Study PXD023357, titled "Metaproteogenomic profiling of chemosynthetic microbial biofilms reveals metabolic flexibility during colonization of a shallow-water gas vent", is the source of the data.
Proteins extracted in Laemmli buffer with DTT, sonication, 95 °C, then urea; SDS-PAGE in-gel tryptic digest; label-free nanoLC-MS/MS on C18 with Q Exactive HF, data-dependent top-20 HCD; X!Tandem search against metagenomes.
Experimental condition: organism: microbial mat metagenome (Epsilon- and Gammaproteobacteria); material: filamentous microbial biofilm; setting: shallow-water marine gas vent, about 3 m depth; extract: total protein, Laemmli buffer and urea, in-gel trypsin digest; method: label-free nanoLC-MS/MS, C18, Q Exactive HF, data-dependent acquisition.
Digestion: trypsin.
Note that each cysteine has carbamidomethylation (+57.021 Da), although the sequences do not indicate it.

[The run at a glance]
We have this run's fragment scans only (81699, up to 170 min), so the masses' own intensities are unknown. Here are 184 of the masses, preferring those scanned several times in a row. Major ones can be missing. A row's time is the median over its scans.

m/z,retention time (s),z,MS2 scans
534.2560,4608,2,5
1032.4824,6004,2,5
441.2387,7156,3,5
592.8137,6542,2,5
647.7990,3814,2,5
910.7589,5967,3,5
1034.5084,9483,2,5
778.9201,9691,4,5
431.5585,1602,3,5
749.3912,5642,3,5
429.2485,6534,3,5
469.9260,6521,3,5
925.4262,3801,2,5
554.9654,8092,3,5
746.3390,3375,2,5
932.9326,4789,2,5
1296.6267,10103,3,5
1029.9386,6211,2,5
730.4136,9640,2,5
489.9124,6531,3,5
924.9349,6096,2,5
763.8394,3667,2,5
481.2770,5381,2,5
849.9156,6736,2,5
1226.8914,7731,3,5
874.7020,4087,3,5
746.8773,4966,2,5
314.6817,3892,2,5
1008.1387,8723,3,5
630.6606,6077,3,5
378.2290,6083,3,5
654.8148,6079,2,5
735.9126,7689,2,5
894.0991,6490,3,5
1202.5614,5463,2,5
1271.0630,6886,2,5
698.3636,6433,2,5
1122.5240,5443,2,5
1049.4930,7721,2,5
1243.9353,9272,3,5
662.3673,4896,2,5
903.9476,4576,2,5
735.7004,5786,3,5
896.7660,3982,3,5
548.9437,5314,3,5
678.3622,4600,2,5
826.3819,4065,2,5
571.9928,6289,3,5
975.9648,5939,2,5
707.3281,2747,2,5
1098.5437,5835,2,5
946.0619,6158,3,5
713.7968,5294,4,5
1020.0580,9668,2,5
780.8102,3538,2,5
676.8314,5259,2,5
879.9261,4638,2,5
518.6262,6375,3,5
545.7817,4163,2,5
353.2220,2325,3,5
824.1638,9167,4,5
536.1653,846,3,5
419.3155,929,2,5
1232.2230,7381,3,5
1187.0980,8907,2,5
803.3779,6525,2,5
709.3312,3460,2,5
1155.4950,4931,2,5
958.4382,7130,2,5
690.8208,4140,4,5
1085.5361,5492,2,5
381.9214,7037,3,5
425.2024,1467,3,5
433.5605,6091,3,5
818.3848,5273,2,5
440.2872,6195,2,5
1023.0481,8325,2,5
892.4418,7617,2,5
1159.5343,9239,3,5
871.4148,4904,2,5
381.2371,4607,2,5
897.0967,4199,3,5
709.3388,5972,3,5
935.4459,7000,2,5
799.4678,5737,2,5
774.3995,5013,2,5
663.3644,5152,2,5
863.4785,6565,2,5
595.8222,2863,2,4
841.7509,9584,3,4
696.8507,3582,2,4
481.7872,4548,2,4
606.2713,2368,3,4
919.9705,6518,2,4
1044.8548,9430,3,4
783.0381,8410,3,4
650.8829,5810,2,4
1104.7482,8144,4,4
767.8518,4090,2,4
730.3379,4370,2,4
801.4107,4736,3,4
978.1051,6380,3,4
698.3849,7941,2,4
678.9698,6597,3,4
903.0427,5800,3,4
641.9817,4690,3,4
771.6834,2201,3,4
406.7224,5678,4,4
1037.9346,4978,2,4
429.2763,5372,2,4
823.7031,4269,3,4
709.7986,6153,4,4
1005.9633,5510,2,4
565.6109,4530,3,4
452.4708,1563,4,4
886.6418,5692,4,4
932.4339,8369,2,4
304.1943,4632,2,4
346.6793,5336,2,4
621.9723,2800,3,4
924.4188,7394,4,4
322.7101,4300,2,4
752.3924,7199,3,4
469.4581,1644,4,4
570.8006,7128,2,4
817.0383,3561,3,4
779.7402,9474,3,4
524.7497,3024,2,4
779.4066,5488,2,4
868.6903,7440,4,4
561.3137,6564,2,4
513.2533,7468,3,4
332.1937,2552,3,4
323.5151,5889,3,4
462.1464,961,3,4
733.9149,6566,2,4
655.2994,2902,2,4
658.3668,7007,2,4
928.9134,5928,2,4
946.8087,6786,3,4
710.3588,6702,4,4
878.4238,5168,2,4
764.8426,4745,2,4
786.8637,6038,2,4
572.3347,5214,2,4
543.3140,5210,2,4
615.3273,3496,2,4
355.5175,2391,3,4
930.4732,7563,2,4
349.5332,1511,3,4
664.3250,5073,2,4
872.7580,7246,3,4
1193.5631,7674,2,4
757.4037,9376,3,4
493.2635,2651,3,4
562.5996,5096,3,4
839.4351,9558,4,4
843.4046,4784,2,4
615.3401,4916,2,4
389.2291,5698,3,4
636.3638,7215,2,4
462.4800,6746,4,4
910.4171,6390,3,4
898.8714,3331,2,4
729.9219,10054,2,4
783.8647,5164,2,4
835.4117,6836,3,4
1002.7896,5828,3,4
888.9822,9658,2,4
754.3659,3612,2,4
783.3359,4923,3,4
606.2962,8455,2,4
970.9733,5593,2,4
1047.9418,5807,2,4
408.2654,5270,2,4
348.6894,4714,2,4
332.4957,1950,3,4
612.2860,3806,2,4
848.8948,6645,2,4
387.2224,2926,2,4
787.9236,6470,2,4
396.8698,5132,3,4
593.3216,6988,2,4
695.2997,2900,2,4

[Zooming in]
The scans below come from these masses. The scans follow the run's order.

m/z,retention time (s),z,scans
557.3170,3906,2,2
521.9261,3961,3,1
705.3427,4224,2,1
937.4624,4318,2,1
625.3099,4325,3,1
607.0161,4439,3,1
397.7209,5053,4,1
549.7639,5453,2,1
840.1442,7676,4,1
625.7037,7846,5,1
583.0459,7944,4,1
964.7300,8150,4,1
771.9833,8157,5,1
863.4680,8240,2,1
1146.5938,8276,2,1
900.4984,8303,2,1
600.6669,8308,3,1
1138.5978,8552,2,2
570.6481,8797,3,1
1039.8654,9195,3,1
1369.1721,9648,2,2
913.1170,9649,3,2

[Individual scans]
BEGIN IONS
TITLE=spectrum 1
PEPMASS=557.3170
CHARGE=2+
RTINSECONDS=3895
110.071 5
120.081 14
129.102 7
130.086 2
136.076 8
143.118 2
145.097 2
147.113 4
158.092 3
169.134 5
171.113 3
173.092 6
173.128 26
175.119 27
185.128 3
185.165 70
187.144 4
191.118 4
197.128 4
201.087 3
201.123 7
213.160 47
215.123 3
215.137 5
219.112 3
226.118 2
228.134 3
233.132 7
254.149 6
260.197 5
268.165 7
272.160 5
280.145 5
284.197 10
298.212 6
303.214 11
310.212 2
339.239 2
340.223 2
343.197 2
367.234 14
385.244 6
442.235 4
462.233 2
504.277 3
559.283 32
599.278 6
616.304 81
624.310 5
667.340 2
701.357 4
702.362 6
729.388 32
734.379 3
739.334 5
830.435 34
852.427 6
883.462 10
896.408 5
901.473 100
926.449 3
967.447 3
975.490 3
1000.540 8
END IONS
Proposed sequence: IVATLGPATDR - 99%
Ion assignments: 175.12 -> y1 | 462.23 -> y4 | 559.28 -> y5 | 280.15 -> y5²⁺ | 616.30 -> y6 | 729.39 -> y7 | 830.44 -> y8 | 901.47 -> y9 | 1000.54 -> y10 | 213.16 -> b2 | 284.20 -> b3 | 385.24 -> b4 | 158.09 -> y1-NH3 | 599.28 -> y6-NH3 | 883.46 -> y9-H2O | 442.24 -> y9-H2O²⁺ | 367.23 -> b4-H2O | 185.17 -> a2 | 143.12 -> internal-VA-CO | 145.10 -> internal-AT-CO | 171.11 -> internal-VA | 173.09 -> internal-AT | 187.14 -> internal-TL-CO | 197.13 -> internal-TL-H2O | 215.14 -> internal-TL | 226.12 -> internal-GPA | 254.15 -> internal-VAT-H2O | 268.17 -> internal-LGP | 272.16 -> internal-VAT | 343.20 -> internal-ATLG

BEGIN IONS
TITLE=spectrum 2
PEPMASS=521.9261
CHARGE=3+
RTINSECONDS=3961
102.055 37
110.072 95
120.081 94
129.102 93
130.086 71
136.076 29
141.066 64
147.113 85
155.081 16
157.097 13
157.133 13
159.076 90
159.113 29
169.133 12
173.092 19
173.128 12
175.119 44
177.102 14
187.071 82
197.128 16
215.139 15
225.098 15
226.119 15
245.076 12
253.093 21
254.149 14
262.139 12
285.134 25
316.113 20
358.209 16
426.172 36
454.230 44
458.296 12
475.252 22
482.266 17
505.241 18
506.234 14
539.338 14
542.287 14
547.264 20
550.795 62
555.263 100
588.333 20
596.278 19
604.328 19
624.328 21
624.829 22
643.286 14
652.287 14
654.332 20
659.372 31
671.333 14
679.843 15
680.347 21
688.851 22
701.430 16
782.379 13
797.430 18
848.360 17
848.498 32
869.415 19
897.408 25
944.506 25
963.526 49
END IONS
Proposed sequence: GEEFHDFSRPTIK at M+1 - 99%
Ion assignments: 147.11 -> y1 | 458.30 -> y4 | 701.43 -> y6 | 848.50 -> y7 | 963.53 -> y8 | 482.27 -> y8²⁺ | 550.80 -> y9²⁺ | 624.33 -> y10²⁺ | 688.85 -> y11²⁺ | 187.07 -> b2 | 316.11 -> b3 | 652.29 -> b11²⁺ | 129.10 -> y1-H2O | 130.09 -> y1-NH3 | 542.29 -> y9-NH3²⁺ | 679.84 -> y11-H2O²⁺ | 643.29 -> b11-H2O²⁺ | 159.08 -> a2 | 197.13 -> internal-TI-H2O | 215.14 -> internal-TI | 225.10 -> internal-HD-CO | 253.09 -> internal-HD | 285.13 -> internal-FH | 506.23 -> internal-DFSR | 102.06 -> imm(E) | 110.07 -> imm(H) | 120.08 -> imm(F) | 624.83 -> y10²⁺+i | 680.35 -> y11-H2O²⁺+i

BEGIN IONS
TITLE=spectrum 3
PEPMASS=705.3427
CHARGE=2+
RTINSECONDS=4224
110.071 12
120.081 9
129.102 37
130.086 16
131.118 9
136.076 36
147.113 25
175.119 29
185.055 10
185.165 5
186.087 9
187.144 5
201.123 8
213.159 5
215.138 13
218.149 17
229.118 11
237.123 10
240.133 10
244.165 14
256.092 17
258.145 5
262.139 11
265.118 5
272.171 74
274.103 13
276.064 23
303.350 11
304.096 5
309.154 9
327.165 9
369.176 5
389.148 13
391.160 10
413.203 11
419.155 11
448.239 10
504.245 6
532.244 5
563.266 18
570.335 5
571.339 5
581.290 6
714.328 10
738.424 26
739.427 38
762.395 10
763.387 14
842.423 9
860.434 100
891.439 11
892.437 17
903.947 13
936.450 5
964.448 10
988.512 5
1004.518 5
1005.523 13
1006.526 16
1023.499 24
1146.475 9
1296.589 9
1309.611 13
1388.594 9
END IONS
Proposed sequence: LN[Deamidated]GTYPTVDSVDK - 99%
Ion assignments: 147.11 -> y1 | 262.14 -> y2 | 448.24 -> y4 | 563.27 -> y5 | 763.39 -> y7 | 860.43 -> y8 | 1023.50 -> y9 | 1296.59 -> y12 | 229.12 -> b2 | 129.10 -> y1-H2O | 130.09 -> y1-NH3 | 842.42 -> y8-H2O | 369.18 -> b4-H2O | 532.24 -> b5-H2O | 201.12 -> a2 | 258.15 -> a3 | 256.09 -> internal-N[Deamidated]GT-H2O | 274.10 -> internal-N[Deamidated]GT | 413.20 -> internal-PTVD | 136.08 -> imm(Y)

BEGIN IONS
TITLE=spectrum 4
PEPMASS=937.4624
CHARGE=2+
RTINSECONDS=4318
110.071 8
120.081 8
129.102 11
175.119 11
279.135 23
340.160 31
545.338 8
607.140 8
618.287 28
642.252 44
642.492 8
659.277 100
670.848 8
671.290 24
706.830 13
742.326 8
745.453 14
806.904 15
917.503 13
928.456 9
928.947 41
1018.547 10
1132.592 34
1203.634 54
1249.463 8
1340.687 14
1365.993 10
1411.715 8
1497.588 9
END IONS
Proposed sequence: FNSNAHANTGDSLSIVAR - 99%
Ion assignments: 175.12 -> y1 | 545.34 -> y5 | 745.45 -> y7 | 917.50 -> y9 | 1018.55 -> y10 | 1132.59 -> y11 | 1203.63 -> y12 | 1340.69 -> y13 | 670.85 -> y13²⁺ | 1411.72 -> y14 | 806.90 -> y16²⁺ | 671.29 -> b6 | 742.33 -> b7 | 928.46 -> p-H2O²⁺ | 928.95 -> p-NH3²⁺ | 110.07 -> imm(H) | 120.08 -> imm(F)

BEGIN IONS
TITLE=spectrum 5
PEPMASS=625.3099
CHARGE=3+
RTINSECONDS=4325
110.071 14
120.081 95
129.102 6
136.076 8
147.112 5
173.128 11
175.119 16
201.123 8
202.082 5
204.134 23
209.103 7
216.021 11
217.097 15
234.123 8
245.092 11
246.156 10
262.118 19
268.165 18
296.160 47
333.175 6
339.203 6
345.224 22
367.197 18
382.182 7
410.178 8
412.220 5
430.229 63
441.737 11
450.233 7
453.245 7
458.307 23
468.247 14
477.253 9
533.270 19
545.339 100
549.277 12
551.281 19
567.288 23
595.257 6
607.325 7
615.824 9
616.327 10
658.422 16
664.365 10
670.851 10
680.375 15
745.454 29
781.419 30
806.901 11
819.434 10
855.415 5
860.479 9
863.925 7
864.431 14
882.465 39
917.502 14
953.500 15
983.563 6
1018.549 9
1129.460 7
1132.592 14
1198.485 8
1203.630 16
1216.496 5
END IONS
Same neutral mass as scan 4, in a different charge state and at about the same time. The peaks in common include that scan's y5, y7, y9, y10, y11, y12, y13²⁺ and y16²⁺.
Proposed sequence: FNSNAHANTGDSLSIVAR - 99%
Ion assignments: 175.12 -> y1 | 246.16 -> y2 | 345.22 -> y3 | 458.31 -> y4 | 545.34 -> y5 | 658.42 -> y6 | 745.45 -> y7 | 860.48 -> y8 | 917.50 -> y9 | 1018.55 -> y10 | 1132.59 -> y11 | 1203.63 -> y12 | 670.85 -> y13²⁺ | 806.90 -> y16²⁺ | 863.93 -> y17²⁺ | 262.12 -> b2 | 1129.46 -> b11 | 1216.50 -> b12 | 855.42 -> y17-NH3²⁺ | 245.09 -> b2-NH3 | 1198.49 -> b12-H2O | 234.12 -> a2 | 173.13 -> internal-SL-CO | 201.12 -> internal-SL | 202.08 -> internal-NS | 209.10 -> internal-AH | 410.18 -> internal-SNAH | 110.07 -> imm(H) | 120.08 -> imm(F) | 864.43 -> y17²⁺+i

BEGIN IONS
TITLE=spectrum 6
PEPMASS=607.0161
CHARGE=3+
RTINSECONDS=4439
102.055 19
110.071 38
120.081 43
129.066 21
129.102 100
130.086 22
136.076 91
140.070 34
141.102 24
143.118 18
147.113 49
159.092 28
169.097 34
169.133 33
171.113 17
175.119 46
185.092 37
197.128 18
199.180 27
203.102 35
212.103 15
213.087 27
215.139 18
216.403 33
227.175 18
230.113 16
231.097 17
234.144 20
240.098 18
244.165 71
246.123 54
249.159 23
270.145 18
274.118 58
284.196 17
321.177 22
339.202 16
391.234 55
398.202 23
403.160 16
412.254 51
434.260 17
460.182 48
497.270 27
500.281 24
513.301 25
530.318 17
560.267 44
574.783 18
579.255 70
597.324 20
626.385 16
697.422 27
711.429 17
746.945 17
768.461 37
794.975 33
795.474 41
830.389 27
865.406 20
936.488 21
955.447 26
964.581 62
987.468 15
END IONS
Proposed sequence: unknown

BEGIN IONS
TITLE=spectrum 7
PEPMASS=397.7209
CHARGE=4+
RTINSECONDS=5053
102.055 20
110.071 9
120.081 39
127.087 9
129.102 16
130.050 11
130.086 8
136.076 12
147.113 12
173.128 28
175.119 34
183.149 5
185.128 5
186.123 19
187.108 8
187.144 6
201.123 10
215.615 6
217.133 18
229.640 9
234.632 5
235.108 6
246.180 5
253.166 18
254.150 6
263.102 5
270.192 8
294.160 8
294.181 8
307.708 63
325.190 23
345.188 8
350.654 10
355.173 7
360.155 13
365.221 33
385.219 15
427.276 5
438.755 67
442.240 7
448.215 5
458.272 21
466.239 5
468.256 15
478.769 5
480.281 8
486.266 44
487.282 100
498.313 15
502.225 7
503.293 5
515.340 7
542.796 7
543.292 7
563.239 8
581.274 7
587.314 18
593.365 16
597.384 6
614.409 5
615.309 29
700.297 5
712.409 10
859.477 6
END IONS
Proposed sequence: VR[Methyl]DTEPFDVALRR - 85%
Ion assignments: 175.12 -> y1 | 515.34 -> y4 | 614.41 -> y5 | 307.71 -> y5²⁺ | 365.22 -> y6²⁺ | 438.76 -> y7²⁺ | 487.28 -> y8²⁺ | 325.19 -> y8³⁺ | 270.19 -> b2 | 385.22 -> b3 | 486.27 -> b4 | 615.31 -> b5 | 427.28 -> y3-NH3 | 498.31 -> y4-NH3 | 597.38 -> y5-NH3 | 712.41 -> y6-NH3 | 859.48 -> y7-NH3 | 478.77 -> y8-NH3²⁺ | 542.80 -> y9-H2O²⁺ | 543.29 -> y9-NH3²⁺ | 253.17 -> b2-NH3 | 127.09 -> b2-NH3²⁺ | 468.26 -> b4-H2O | 234.63 -> b4-H2O²⁺ | 458.27 -> a4 | 587.31 -> a5 | 185.13 -> internal-AL | 235.11 -> internal-FD-CO | 263.10 -> internal-FD | 360.16 -> internal-PFD | 102.06 -> imm(E) | 120.08 -> imm(F)

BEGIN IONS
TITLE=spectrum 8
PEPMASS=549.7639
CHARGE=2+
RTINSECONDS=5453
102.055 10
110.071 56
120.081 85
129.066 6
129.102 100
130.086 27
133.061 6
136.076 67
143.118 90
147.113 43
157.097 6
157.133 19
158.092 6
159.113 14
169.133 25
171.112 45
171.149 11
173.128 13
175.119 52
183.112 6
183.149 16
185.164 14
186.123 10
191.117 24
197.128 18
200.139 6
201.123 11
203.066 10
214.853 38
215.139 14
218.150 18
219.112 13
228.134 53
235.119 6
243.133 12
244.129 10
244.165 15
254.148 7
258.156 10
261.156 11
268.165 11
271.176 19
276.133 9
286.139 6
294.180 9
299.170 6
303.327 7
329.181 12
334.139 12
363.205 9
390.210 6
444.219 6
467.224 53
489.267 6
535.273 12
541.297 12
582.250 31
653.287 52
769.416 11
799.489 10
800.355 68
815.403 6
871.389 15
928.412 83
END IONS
Proposed sequence: GLGAFADYER - 99%
Ion assignments: 175.12 -> y1 | 467.22 -> y3 | 582.25 -> y4 | 653.29 -> y5 | 800.36 -> y6 | 871.39 -> y7 | 928.41 -> y8 | 171.11 -> b2 | 228.13 -> b3 | 299.17 -> b4 | 158.09 -> y1-NH3 | 143.12 -> a2 | 200.14 -> a3 | 271.18 -> a4 | 129.07 -> internal-GA | 191.12 -> internal-AF-CO | 219.11 -> internal-AF | 276.13 -> internal-GAF | 334.14 -> internal-FAD | 102.06 -> imm(E) | 120.08 -> imm(F) | 136.08 -> imm(Y)

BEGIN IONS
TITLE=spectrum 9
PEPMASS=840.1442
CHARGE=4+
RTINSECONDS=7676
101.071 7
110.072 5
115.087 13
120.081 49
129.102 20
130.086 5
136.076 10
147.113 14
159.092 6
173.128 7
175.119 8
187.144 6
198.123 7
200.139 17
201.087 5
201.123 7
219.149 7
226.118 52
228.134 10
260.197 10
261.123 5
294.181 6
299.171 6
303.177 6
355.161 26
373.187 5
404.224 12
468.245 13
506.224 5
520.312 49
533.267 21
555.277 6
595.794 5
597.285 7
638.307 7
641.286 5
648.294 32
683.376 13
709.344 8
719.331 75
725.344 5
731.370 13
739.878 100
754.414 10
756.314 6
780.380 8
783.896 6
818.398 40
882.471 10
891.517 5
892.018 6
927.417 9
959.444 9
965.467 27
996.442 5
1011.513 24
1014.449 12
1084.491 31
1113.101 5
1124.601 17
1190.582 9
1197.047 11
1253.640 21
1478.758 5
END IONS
Proposed sequence: unidentified

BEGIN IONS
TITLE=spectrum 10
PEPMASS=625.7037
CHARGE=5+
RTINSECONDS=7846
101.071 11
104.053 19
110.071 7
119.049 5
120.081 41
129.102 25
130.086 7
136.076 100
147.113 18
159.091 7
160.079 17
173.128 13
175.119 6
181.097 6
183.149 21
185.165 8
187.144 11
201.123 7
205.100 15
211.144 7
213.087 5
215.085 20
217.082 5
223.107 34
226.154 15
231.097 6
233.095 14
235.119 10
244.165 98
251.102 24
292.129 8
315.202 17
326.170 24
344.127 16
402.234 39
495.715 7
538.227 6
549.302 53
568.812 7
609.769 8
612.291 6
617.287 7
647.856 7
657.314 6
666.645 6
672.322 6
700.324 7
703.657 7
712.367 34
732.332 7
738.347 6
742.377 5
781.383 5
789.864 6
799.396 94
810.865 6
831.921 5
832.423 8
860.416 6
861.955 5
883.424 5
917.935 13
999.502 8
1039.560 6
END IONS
Proposed sequence: none found

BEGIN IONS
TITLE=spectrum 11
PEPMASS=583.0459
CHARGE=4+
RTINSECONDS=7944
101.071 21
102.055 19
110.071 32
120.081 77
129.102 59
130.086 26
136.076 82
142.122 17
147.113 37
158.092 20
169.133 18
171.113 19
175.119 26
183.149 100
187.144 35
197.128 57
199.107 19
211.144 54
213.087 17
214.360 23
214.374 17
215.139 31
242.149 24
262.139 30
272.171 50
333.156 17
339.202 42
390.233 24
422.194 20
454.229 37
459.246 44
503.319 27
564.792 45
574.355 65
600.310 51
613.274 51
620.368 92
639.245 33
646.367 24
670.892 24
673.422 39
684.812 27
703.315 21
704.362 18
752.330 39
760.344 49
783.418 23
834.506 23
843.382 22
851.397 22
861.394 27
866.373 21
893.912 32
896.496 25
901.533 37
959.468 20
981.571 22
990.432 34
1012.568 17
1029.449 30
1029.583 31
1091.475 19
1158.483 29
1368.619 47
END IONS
Proposed sequence: ITTPLQIGHPLEYYEDHFR - 90%
Ion assignments: 175.12 -> y1 | 459.25 -> y3 | 703.32 -> y5 | 866.37 -> y6 | 1029.45 -> y7 | 1158.48 -> y8 | 1368.62 -> y10 | 684.81 -> y10²⁺ | 215.14 -> b2 | 158.09 -> y1-NH3 | 893.91 -> y14-NH3²⁺ | 197.13 -> b2-H2O | 187.14 -> a2 | 339.20 -> internal-PLQ | 646.37 -> internal-PLQIGH | 101.07 -> imm(Q) | 102.06 -> imm(E) | 110.07 -> imm(H) | 120.08 -> imm(F) | 136.08 -> imm(Y)

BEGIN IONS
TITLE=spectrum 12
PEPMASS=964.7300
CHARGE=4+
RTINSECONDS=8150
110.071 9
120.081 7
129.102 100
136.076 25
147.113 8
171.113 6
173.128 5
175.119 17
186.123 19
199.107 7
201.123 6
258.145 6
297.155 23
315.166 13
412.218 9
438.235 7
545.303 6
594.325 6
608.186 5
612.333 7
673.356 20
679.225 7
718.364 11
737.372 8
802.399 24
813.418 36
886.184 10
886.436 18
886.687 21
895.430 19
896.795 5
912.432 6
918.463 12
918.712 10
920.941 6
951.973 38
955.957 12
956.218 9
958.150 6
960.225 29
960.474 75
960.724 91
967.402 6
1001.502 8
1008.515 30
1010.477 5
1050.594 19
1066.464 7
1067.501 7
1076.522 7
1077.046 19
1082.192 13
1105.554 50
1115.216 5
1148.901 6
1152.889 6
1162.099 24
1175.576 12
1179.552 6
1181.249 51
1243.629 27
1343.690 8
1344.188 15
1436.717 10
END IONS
Proposed sequence: EGKPTVNEEGESLYLGHLLADEELRN[Deamidated]SLSEEQIR - 90%
Ion assignments: 175.12 -> y1 | 545.30 -> y4 | 1076.52 -> y9 | 673.36 -> y11²⁺ | 802.40 -> y13²⁺ | 895.43 -> y15²⁺ | 951.97 -> y16²⁺ | 1008.52 -> y17²⁺ | 1077.05 -> y18²⁺ | 718.36 -> y18³⁺ | 1105.55 -> y19²⁺ | 737.37 -> y19³⁺ | 1162.10 -> y20²⁺ | 1243.63 -> y21²⁺ | 1343.69 -> y23²⁺ | 1436.72 -> y25²⁺ | 958.15 -> y25³⁺ | 1082.19 -> y28³⁺ | 1115.22 -> y29³⁺ | 1148.90 -> y30³⁺ | 1181.25 -> y31³⁺ | 886.18 -> y31⁴⁺ | 315.17 -> b3 | 412.22 -> b4 | 612.33 -> b6 | 920.94 -> b17²⁺ | 297.16 -> b3-H2O | 594.33 -> b6-H2O | 912.43 -> b17-NH3²⁺ | 960.23 -> p-H2O⁴⁺ | 960.47 -> p-NH3⁴⁺ | 171.11 -> internal-LG | 173.13 -> internal-TV-CO | 186.12 -> internal-GK | 199.11 -> internal-PT | 201.12 -> internal-TV | 110.07 -> imm(H) | 136.08 -> imm(Y) | 886.44 -> y31⁴⁺+i | 886.69 -> y31⁴⁺+2i | 960.72 -> p-NH3⁴⁺+i | 1344.19 -> y23²⁺+i

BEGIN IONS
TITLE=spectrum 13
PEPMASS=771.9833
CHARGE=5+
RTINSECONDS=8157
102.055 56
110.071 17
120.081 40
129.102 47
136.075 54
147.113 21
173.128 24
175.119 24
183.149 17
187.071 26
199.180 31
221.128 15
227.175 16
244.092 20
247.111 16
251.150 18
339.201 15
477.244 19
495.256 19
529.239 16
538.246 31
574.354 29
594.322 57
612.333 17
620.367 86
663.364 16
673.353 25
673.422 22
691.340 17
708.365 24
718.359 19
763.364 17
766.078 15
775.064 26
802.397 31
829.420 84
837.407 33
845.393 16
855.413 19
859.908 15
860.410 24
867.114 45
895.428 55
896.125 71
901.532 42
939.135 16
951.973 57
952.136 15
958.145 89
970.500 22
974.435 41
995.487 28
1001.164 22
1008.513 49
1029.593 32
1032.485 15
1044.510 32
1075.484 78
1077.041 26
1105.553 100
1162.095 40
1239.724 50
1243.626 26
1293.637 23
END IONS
Same neutral mass as scan 12, at another charge and at about the same time. Recurring here: that scan's y16²⁺, y17²⁺, y18²⁺, y18³⁺, y19²⁺, y20²⁺, y21²⁺ and y25³⁺.
Proposed sequence: EGKPTVNEEGESLYLGHLLADEELRN[Deamidated]SLSEEQIR - 70% or EGKPTVNEEGESLYLGHLLADEELRNSLSEEQ[Deamidated]IR - 20%
Ion assignments (first sequence): 175.12 -> y1 | 673.35 -> y11²⁺ | 802.40 -> y13²⁺ | 859.91 -> y14²⁺ | 895.43 -> y15²⁺ | 951.97 -> y16²⁺ | 1008.51 -> y17²⁺ | 1077.04 -> y18²⁺ | 718.36 -> y18³⁺ | 1105.55 -> y19²⁺ | 1162.10 -> y20²⁺ | 775.06 -> y20³⁺ | 1243.63 -> y21²⁺ | 829.42 -> y21³⁺ | 867.11 -> y22³⁺ | 896.13 -> y23³⁺ | 939.14 -> y24³⁺ | 958.15 -> y25³⁺ | 1001.16 -> y26³⁺ | 187.07 -> b2 | 612.33 -> b6 | 855.41 -> b8 | 495.26 -> b5-H2O | 594.32 -> b6-H2O | 708.37 -> b7-H2O | 837.41 -> b8-H2O | 102.06 -> a1 | 199.18 -> internal-LL-CO | 227.18 -> internal-LL | 244.09 -> internal-NE | 251.15 -> internal-HL | 110.07 -> imm(H) | 136.08 -> imm(Y) | 860.41 -> y14²⁺+i

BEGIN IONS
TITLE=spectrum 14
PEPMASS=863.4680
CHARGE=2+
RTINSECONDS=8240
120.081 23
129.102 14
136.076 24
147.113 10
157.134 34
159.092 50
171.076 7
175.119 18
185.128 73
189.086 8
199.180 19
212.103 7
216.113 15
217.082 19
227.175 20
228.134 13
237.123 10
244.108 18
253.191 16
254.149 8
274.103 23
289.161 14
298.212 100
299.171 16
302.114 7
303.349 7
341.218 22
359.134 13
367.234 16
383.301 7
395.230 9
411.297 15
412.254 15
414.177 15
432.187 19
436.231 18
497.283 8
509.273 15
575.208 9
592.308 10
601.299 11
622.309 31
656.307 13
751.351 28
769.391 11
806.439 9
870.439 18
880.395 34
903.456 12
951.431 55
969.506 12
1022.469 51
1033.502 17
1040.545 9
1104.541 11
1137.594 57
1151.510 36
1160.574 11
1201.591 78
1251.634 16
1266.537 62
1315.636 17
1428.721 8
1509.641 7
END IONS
Proposed sequence: AIILNPAYTLM[Oxidation]FQSK - 99%
Ion assignments: 147.11 -> y1 | 509.27 -> y4 | 656.31 -> y5 | 769.39 -> y6 | 870.44 -> y7 | 1033.50 -> y8 | 1104.54 -> y9 | 1201.59 -> y10 | 601.30 -> y10²⁺ | 1315.64 -> y11 | 1428.72 -> y12 | 185.13 -> b2 | 298.21 -> b3 | 411.30 -> b4 | 129.10 -> y1-H2O | 592.31 -> y5-CH4SO | 806.44 -> y7-CH4SO | 969.51 -> y8-CH4SO | 1040.55 -> y9-CH4SO | 1137.59 -> y10-CH4SO | 1251.63 -> y11-CH4SO | 157.13 -> a2 | 383.30 -> a4 | 341.22 -> internal-ILN | 120.08 -> imm(F) | 136.08 -> imm(Y)

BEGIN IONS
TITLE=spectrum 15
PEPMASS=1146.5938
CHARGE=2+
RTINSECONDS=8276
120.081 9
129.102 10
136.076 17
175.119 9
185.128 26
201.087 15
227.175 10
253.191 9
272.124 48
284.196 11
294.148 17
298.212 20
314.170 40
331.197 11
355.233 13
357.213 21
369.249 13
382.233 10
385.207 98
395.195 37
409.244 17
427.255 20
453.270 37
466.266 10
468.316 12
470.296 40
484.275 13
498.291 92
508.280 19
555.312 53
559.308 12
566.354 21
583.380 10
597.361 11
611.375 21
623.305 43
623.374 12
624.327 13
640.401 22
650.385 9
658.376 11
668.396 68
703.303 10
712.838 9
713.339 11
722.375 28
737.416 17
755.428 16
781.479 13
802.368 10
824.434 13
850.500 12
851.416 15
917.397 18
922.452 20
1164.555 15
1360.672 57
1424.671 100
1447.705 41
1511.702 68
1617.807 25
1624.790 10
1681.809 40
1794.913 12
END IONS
Proposed sequence: VAE[Methyl]ALLGLSPYNQAEVDITM[Oxidation]K - 55%
Ion assignments: 294.15 -> y2 | 395.20 -> y3 | 508.28 -> y4 | 623.31 -> y5 | 722.38 -> y6 | 851.42 -> y7 | 922.45 -> y8 | 1164.56 -> y10 | 1424.67 -> y12 | 712.84 -> y12²⁺ | 1511.70 -> y13 | 1624.79 -> y14 | 1681.81 -> y15 | 314.17 -> b3 | 385.21 -> b4 | 498.29 -> b5 | 611.38 -> b6 | 668.40 -> b7 | 781.48 -> b8 | 129.10 -> y1-H2O | 331.20 -> y3-CH4SO | 559.31 -> y5-CH4SO | 658.38 -> y6-CH4SO | 1360.67 -> y12-CH4SO | 1447.71 -> y13-CH4SO | 1617.81 -> y15-CH4SO | 650.39 -> b7-H2O | 850.50 -> b9-H2O | 357.21 -> a4 | 470.30 -> a5 | 583.38 -> a6 | 640.40 -> a7 | 185.13 -> internal-AL | 201.09 -> internal-AE | 227.18 -> internal-LL | 284.20 -> internal-LLG | 298.21 -> internal-ALL | 355.23 -> internal-ALLG | 703.30 -> internal-PYNQAE | 136.08 -> imm(Y) | 713.34 -> y12²⁺+i

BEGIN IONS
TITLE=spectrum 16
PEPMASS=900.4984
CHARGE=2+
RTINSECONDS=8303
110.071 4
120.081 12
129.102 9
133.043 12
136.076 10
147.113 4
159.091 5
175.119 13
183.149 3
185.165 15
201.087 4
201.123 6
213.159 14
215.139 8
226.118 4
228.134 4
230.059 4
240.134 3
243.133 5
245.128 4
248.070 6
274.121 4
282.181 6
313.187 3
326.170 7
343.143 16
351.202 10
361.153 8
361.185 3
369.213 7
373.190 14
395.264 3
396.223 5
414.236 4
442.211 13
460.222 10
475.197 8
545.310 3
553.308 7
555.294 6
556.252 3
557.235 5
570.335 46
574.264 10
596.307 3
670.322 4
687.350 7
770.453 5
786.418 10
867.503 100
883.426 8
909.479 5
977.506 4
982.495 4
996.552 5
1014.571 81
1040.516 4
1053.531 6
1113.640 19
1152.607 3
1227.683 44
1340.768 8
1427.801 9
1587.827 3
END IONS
Proposed sequence: VICSINVFPSIPQAVR - 99%
Ion assignments: 175.12 -> y1 | 570.34 -> y5 | 770.45 -> y7 | 867.50 -> y8 | 1014.57 -> y9 | 1113.64 -> y10 | 1227.68 -> y11 | 1340.77 -> y12 | 1427.80 -> y13 | 1587.83 -> y14 | 213.16 -> b2 | 373.19 -> b3 | 460.22 -> b4 | 687.35 -> b6 | 786.42 -> b7 | 553.31 -> y5-NH3 | 996.55 -> y9-H2O | 442.21 -> b4-H2O | 555.29 -> b5-H2O | 670.32 -> b6-NH3 | 185.17 -> a2 | 201.12 -> internal-SI | 226.12 -> internal-PQ | 228.13 -> internal-IN | 230.06 -> internal-CS-H2O | 245.13 -> internal-FP | 248.07 -> internal-CS | 274.12 -> internal-IC | 343.14 -> internal-ICS-H2O | 361.15 -> internal-ICS | 361.19 -> internal-NVF | 396.22 -> internal-PQAV | 414.24 -> internal-SINV | 475.20 -> internal-CSIN | 120.08 -> imm(F) | 133.04 -> imm(C(cam))

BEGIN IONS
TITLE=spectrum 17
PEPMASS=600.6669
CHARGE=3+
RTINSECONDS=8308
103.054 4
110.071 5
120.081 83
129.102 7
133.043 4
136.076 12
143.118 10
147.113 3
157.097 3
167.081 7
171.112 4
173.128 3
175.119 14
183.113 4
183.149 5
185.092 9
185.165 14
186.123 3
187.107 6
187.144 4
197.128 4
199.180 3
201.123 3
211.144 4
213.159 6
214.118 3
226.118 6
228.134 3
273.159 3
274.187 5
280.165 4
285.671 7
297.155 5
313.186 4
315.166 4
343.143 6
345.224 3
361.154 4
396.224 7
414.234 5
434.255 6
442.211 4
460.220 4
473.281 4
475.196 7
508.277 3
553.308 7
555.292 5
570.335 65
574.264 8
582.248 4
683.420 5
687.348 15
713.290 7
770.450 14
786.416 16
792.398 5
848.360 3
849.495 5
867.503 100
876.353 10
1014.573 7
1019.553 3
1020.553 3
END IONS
Same neutral mass as scan 16, in a different charge state and at about the same time. Recurring here: scan 16's b4, b6, b7, y1, y5, y7, y8 and y9.
Proposed sequence: VICSINVFPSIPQAVR - 99%
Ion assignments: 175.12 -> y1 | 274.19 -> y2 | 345.22 -> y3 | 473.28 -> y4 | 570.34 -> y5 | 285.67 -> y5²⁺ | 683.42 -> y6 | 770.45 -> y7 | 867.50 -> y8 | 434.26 -> y8²⁺ | 1014.57 -> y9 | 213.16 -> b2 | 460.22 -> b4 | 687.35 -> b6 | 786.42 -> b7 | 553.31 -> y5-NH3 | 849.50 -> y8-H2O | 442.21 -> b4-H2O | 555.29 -> b5-H2O | 185.17 -> a2 | 143.12 -> internal-AV-CO | 157.10 -> internal-PS-CO | 167.08 -> internal-PS-H2O | 171.11 -> internal-AV | 173.13 -> internal-SI-CO | 183.11 -> internal-SI-H2O | 183.15 -> internal-IP-CO | 185.09 -> internal-PS | 186.12 -> internal-NV-CO | 201.12 -> internal-SI | 211.14 -> internal-IP | 214.12 -> internal-NV | 226.12 -> internal-PQ | 228.13 -> internal-IN | 297.16 -> internal-PQA | 315.17 -> internal-SIN | 343.14 -> internal-ICS-H2O | 361.15 -> internal-ICS | 396.22 -> internal-PQAV | 414.23 -> internal-SINV | 475.20 -> internal-CSIN | 120.08 -> imm(F) | 133.04 -> imm(C(cam))

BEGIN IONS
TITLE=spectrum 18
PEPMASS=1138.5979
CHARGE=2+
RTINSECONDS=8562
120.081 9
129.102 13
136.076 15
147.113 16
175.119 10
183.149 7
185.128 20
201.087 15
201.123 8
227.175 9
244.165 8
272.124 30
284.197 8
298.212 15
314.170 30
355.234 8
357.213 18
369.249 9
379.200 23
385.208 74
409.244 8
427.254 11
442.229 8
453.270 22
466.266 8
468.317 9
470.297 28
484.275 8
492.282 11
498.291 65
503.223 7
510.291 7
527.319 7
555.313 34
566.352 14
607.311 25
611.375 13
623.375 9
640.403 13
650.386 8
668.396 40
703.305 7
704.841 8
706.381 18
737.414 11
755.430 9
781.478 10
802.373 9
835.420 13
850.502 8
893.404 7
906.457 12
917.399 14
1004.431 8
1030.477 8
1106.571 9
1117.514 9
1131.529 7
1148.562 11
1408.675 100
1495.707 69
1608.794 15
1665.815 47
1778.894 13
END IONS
Proposed sequence: VAE[Methyl]ALLGLSPYNQAEVDITMK - 45%
Ion assignments: 147.11 -> y1 | 379.20 -> y3 | 492.28 -> y4 | 607.31 -> y5 | 706.38 -> y6 | 835.42 -> y7 | 906.46 -> y8 | 1148.56 -> y10 | 1408.68 -> y12 | 704.84 -> y12²⁺ | 1495.71 -> y13 | 1608.79 -> y14 | 1665.82 -> y15 | 1778.89 -> y16 | 314.17 -> b3 | 385.21 -> b4 | 498.29 -> b5 | 611.38 -> b6 | 668.40 -> b7 | 781.48 -> b8 | 129.10 -> y1-H2O | 1131.53 -> y10-NH3 | 650.39 -> b7-H2O | 850.50 -> b9-H2O | 357.21 -> a4 | 470.30 -> a5 | 640.40 -> a7 | 185.13 -> internal-AL | 201.09 -> internal-AE | 201.12 -> internal-LS | 227.18 -> internal-LL | 284.20 -> internal-LLG | 298.21 -> internal-ALL | 355.23 -> internal-ALLG | 503.22 -> internal-PYNQ | 703.31 -> internal-PYNQAE | 136.08 -> imm(Y)

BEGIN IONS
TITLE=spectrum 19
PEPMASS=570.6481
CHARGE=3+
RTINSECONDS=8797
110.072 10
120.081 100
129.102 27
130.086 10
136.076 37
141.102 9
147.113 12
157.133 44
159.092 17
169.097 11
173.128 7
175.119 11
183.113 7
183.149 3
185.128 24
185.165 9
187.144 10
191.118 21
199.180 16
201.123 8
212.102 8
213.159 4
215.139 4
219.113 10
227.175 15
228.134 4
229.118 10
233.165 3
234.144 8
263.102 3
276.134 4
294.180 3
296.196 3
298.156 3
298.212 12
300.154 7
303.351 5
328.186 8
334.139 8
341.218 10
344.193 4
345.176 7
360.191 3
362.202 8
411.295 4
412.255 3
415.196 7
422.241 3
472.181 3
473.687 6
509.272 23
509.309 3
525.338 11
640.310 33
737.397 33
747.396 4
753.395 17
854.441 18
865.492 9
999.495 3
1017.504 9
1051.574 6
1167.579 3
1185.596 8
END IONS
Against scan 14, the neutral mass is about 16.00 Da lighter. Shared peaks include that scan's b2, b3, b4, y1 and y4. Shifted by that mass: that scan's y5 to 640.31, y6 to 753.40, y7 to 854.44, y8 to 1017.50, y10 to 1185.60.
Proposed sequence: AIILNPAYTLMFQSK - 99%
Ion assignments: 147.11 -> y1 | 234.14 -> y2 | 362.20 -> y3 | 509.27 -> y4 | 640.31 -> y5 | 753.40 -> y6 | 854.44 -> y7 | 1017.50 -> y8 | 1185.60 -> y10 | 185.13 -> b2 | 298.21 -> b3 | 411.30 -> b4 | 525.34 -> b5 | 129.10 -> y1-H2O | 130.09 -> y1-NH3 | 344.19 -> y3-H2O | 345.18 -> y3-NH3 | 999.50 -> y8-H2O | 1167.58 -> y10-H2O | 157.13 -> a2 | 141.10 -> internal-PA-CO | 169.10 -> internal-PA | 187.14 -> internal-TL-CO | 199.18 -> internal-II-CO | 212.10 -> internal-NP | 215.14 -> internal-TL | 227.18 -> internal-II | 228.13 -> internal-LN | 276.13 -> internal-FQ | 341.22 -> internal-ILN | 120.08 -> imm(F) | 136.08 -> imm(Y)

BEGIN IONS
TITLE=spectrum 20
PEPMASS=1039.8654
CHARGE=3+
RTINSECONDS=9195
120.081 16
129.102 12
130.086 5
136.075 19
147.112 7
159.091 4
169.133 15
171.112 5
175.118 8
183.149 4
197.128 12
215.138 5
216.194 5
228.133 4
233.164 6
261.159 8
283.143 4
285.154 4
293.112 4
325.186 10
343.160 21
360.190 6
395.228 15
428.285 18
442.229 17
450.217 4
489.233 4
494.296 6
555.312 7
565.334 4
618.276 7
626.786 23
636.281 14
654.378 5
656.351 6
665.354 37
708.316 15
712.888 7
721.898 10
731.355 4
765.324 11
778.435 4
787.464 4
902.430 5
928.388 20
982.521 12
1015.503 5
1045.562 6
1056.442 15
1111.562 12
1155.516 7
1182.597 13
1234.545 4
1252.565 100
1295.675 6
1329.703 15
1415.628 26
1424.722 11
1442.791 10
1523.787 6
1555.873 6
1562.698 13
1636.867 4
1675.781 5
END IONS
Proposed sequence: KSVLPVYEELNGLLFYPVQYEGEESSK - 99%
Ion assignments: 147.11 -> y1 | 450.22 -> y4 | 636.28 -> y6 | 765.32 -> y7 | 928.39 -> y8 | 1056.44 -> y9 | 1155.52 -> y10 | 1252.57 -> y11 | 626.79 -> y11²⁺ | 1415.63 -> y12 | 708.32 -> y12²⁺ | 1562.70 -> y13 | 1675.78 -> y14 | 428.29 -> b4 | 787.46 -> b7 | 1045.56 -> b9 | 1329.70 -> b12 | 665.35 -> b12²⁺ | 1442.79 -> b13 | 721.90 -> b13²⁺ | 1555.87 -> b14 | 778.44 -> b14²⁺ | 129.10 -> y1-H2O | 130.09 -> y1-NH3 | 618.28 -> y6-H2O | 1234.55 -> y11-H2O | 656.35 -> b12-H2O²⁺ | 712.89 -> b13-H2O²⁺ | 169.13 -> internal-PV-CO | 171.11 -> internal-GL | 197.13 -> internal-PV | 228.13 -> internal-LN | 233.16 -> internal-LF-CO | 261.16 -> internal-LF | 285.15 -> internal-LNG | 293.11 -> internal-YE | 325.19 -> internal-PVQ | 360.19 -> internal-PVY | 489.23 -> internal-PVYE | 731.36 -> internal-PVYEEL | 120.08 -> imm(F) | 136.08 -> imm(Y)

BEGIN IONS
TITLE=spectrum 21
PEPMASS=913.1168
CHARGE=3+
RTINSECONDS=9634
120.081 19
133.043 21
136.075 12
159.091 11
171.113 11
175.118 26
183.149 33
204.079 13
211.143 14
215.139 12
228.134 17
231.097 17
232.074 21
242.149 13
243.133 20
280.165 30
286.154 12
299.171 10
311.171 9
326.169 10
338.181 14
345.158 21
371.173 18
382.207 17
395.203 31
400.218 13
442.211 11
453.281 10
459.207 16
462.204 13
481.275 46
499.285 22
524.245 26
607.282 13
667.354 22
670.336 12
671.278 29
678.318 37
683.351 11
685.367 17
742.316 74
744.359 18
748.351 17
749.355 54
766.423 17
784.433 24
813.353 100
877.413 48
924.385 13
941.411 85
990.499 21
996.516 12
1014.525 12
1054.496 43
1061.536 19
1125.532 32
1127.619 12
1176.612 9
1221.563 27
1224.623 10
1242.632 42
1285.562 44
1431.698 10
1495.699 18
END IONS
Proposed sequence: GLGATVWVTEIDPICALQAAM[Oxidation]EGYR - 99%
Ion assignments: 175.12 -> y1 | 338.18 -> y2 | 395.20 -> y3 | 524.25 -> y4 | 671.28 -> y5 | 742.32 -> y6 | 813.35 -> y7 | 941.41 -> y8 | 1054.50 -> y9 | 1125.53 -> y10 | 1285.56 -> y11 | 1495.70 -> y13 | 748.35 -> y13²⁺ | 171.11 -> b2 | 228.13 -> b3 | 299.17 -> b4 | 400.22 -> b5 | 499.29 -> b6 | 685.37 -> b7 | 784.43 -> b8 | 1014.53 -> b10 | 1242.63 -> b12 | 607.28 -> y5-CH4SO | 678.32 -> y6-CH4SO | 749.36 -> y7-CH4SO | 877.41 -> y8-CH4SO | 924.39 -> y8-NH3 | 462.20 -> y8-H2O²⁺ | 990.50 -> y9-CH4SO | 1061.54 -> y10-CH4SO | 1221.56 -> y11-CH4SO | 1431.70 -> y13-CH4SO | 382.21 -> b5-H2O | 481.28 -> b6-H2O | 667.35 -> b7-H2O | 766.42 -> b8-H2O | 996.52 -> b10-H2O | 1224.62 -> b12-H2O | 183.15 -> internal-PI-CO | 204.08 -> internal-CA-CO | 211.14 -> internal-PI | 215.14 -> internal-EI-CO | 231.10 -> internal-TE | 232.07 -> internal-CA | 242.15 -> internal-LQ | 243.13 -> internal-EI | 286.15 -> internal-VW | 326.17 -> internal-IDP | 345.16 -> internal-ICA | 371.17 -> internal-PIC | 442.21 -> internal-PICA | 459.21 -> internal-TEID | 683.35 -> internal-PICALQ | 133.04 -> imm(C(cam)) | 136.08 -> imm(Y) | 159.09 -> imm(W)

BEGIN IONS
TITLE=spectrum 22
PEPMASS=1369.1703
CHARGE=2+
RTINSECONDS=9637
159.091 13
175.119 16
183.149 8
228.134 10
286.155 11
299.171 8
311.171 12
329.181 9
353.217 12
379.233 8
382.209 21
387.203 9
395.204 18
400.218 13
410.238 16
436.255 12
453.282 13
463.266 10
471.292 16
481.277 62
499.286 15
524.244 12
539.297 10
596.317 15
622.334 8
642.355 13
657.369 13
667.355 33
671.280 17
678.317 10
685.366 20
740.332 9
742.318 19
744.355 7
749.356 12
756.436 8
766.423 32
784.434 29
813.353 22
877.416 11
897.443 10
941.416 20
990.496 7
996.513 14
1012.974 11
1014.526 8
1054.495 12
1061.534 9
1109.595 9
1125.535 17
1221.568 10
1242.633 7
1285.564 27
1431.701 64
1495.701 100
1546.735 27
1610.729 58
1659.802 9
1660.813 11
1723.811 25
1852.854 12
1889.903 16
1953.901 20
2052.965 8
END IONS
The same neutral mass as scan 21, in a different charge state and at about the same time. The peaks in common include that scan's y5, y6, y7, y8, y9, y10, y11 and y13.
Proposed sequence: GLGATVWVTEIDPICALQAAM[Oxidation]EGYR - 99%
Ion assignments: 175.12 -> y1 | 395.20 -> y3 | 524.24 -> y4 | 671.28 -> y5 | 742.32 -> y6 | 813.35 -> y7 | 941.42 -> y8 | 1054.50 -> y9 | 1125.54 -> y10 | 1285.56 -> y11 | 1495.70 -> y13 | 1610.73 -> y14 | 1723.81 -> y15 | 1852.85 -> y16 | 1953.90 -> y17 | 2052.97 -> y18 | 228.13 -> b3 | 299.17 -> b4 | 400.22 -> b5 | 499.29 -> b6 | 685.37 -> b7 | 784.43 -> b8 | 1014.53 -> b10 | 1242.63 -> b12 | 678.32 -> y6-CH4SO | 749.36 -> y7-CH4SO | 877.42 -> y8-CH4SO | 990.50 -> y9-CH4SO | 1061.53 -> y10-CH4SO | 1221.57 -> y11-CH4SO | 1431.70 -> y13-CH4SO | 1546.74 -> y14-CH4SO | 1659.80 -> y15-CH4SO | 1889.90 -> y17-CH4SO | 382.21 -> b5-H2O | 481.28 -> b6-H2O | 667.36 -> b7-H2O | 766.42 -> b8-H2O | 996.51 -> b10-H2O | 1109.60 -> b11-H2O | 471.29 -> a6 | 657.37 -> a7 | 756.44 -> a8 | 286.16 -> internal-VW | 329.18 -> internal-GATV | 387.20 -> internal-TVW | 159.09 -> imm(W) | 1660.81 -> y15-CH4SO+i

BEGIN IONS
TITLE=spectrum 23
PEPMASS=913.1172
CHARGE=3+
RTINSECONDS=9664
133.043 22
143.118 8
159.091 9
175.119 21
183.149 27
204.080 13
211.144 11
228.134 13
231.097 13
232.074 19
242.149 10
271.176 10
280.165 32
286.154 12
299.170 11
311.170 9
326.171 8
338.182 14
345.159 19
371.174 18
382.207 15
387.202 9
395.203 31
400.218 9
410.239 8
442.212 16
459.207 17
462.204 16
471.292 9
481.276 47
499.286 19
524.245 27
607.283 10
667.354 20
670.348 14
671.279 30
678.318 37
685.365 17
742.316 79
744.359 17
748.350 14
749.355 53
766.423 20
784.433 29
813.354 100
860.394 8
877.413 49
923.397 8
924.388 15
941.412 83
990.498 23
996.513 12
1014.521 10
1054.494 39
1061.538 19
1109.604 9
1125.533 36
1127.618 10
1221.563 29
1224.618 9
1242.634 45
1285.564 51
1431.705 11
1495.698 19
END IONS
Same precursor as scan 21. Shared peaks include that scan's y6, y7, y8, y9, y10, y11, y13 and y13²⁺.
Proposed sequence: GLGATVWVTEIDPICALQAAM[Oxidation]EGYR - 99%
Ion assignments: 175.12 -> y1 | 338.18 -> y2 | 395.20 -> y3 | 524.25 -> y4 | 671.28 -> y5 | 742.32 -> y6 | 813.35 -> y7 | 941.41 -> y8 | 1054.49 -> y9 | 1125.53 -> y10 | 1285.56 -> y11 | 1495.70 -> y13 | 748.35 -> y13²⁺ | 228.13 -> b3 | 299.17 -> b4 | 400.22 -> b5 | 499.29 -> b6 | 685.37 -> b7 | 784.43 -> b8 | 1014.52 -> b10 | 1242.63 -> b12 | 607.28 -> y5-CH4SO | 678.32 -> y6-CH4SO | 749.36 -> y7-CH4SO | 877.41 -> y8-CH4SO | 923.40 -> y8-H2O | 924.39 -> y8-NH3 | 462.20 -> y8-H2O²⁺ | 990.50 -> y9-CH4SO | 1061.54 -> y10-CH4SO | 1221.56 -> y11-CH4SO | 1431.71 -> y13-CH4SO | 382.21 -> b5-H2O | 481.28 -> b6-H2O | 667.35 -> b7-H2O | 766.42 -> b8-H2O | 996.51 -> b10-H2O | 1109.60 -> b11-H2O | 1224.62 -> b12-H2O | 143.12 -> a2 | 271.18 -> a4 | 471.29 -> a6 | 183.15 -> internal-PI-CO | 204.08 -> internal-CA-CO | 211.14 -> internal-PI | 231.10 -> internal-TE | 232.07 -> internal-CA | 242.15 -> internal-LQ | 286.15 -> internal-VW | 326.17 -> internal-IDP | 345.16 -> internal-ICA | 371.17 -> internal-PIC | 387.20 -> internal-TVW | 442.21 -> internal-PICA | 459.21 -> internal-TEID | 133.04 -> imm(C(cam)) | 159.09 -> imm(W)

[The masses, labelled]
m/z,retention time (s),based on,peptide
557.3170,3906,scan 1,IVATLGPATDR
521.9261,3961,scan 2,GEEFHDFSRPTIK at M+1
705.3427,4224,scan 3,LN[Deamidated]GTYPTVDSVDK
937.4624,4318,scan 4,FNSNAHANTGDSLSIVAR
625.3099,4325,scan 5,FNSNAHANTGDSLSIVAR
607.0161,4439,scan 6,unlabelled
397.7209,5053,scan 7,VR[Methyl]DTEPFDVALRR
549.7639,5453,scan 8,GLGAFADYER
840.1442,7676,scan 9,unlabelled
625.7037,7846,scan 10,unlabelled
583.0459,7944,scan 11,ITTPLQIGHPLEYYEDHFR
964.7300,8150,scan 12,EGKPTVNEEGESLYLGHLLADEELRN[Deamidated]SLSEEQIR
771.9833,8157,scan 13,EGKPTVNEEGESLYLGHLLADEELRN[Deamidated]SLSEEQIR (site uncertain)
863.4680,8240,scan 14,AIILNPAYTLM[Oxidation]FQSK
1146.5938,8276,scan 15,VAE[Methyl]ALLGLSPYNQAEVDITM[Oxidation]K (uncertain)
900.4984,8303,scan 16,VICSINVFPSIPQAVR
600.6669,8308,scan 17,VICSINVFPSIPQAVR
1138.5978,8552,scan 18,VAE[Methyl]ALLGLSPYNQAEVDITMK (only a guess)
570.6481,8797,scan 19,AIILNPAYTLMFQSK
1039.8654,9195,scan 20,KSVLPVYEELNGLLFYPVQYEGEESSK
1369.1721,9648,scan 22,GLGATVWVTEIDPICALQAAM[Oxidation]EGYR
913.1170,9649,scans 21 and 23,GLGATVWVTEIDPICALQAAM[Oxidation]EGYR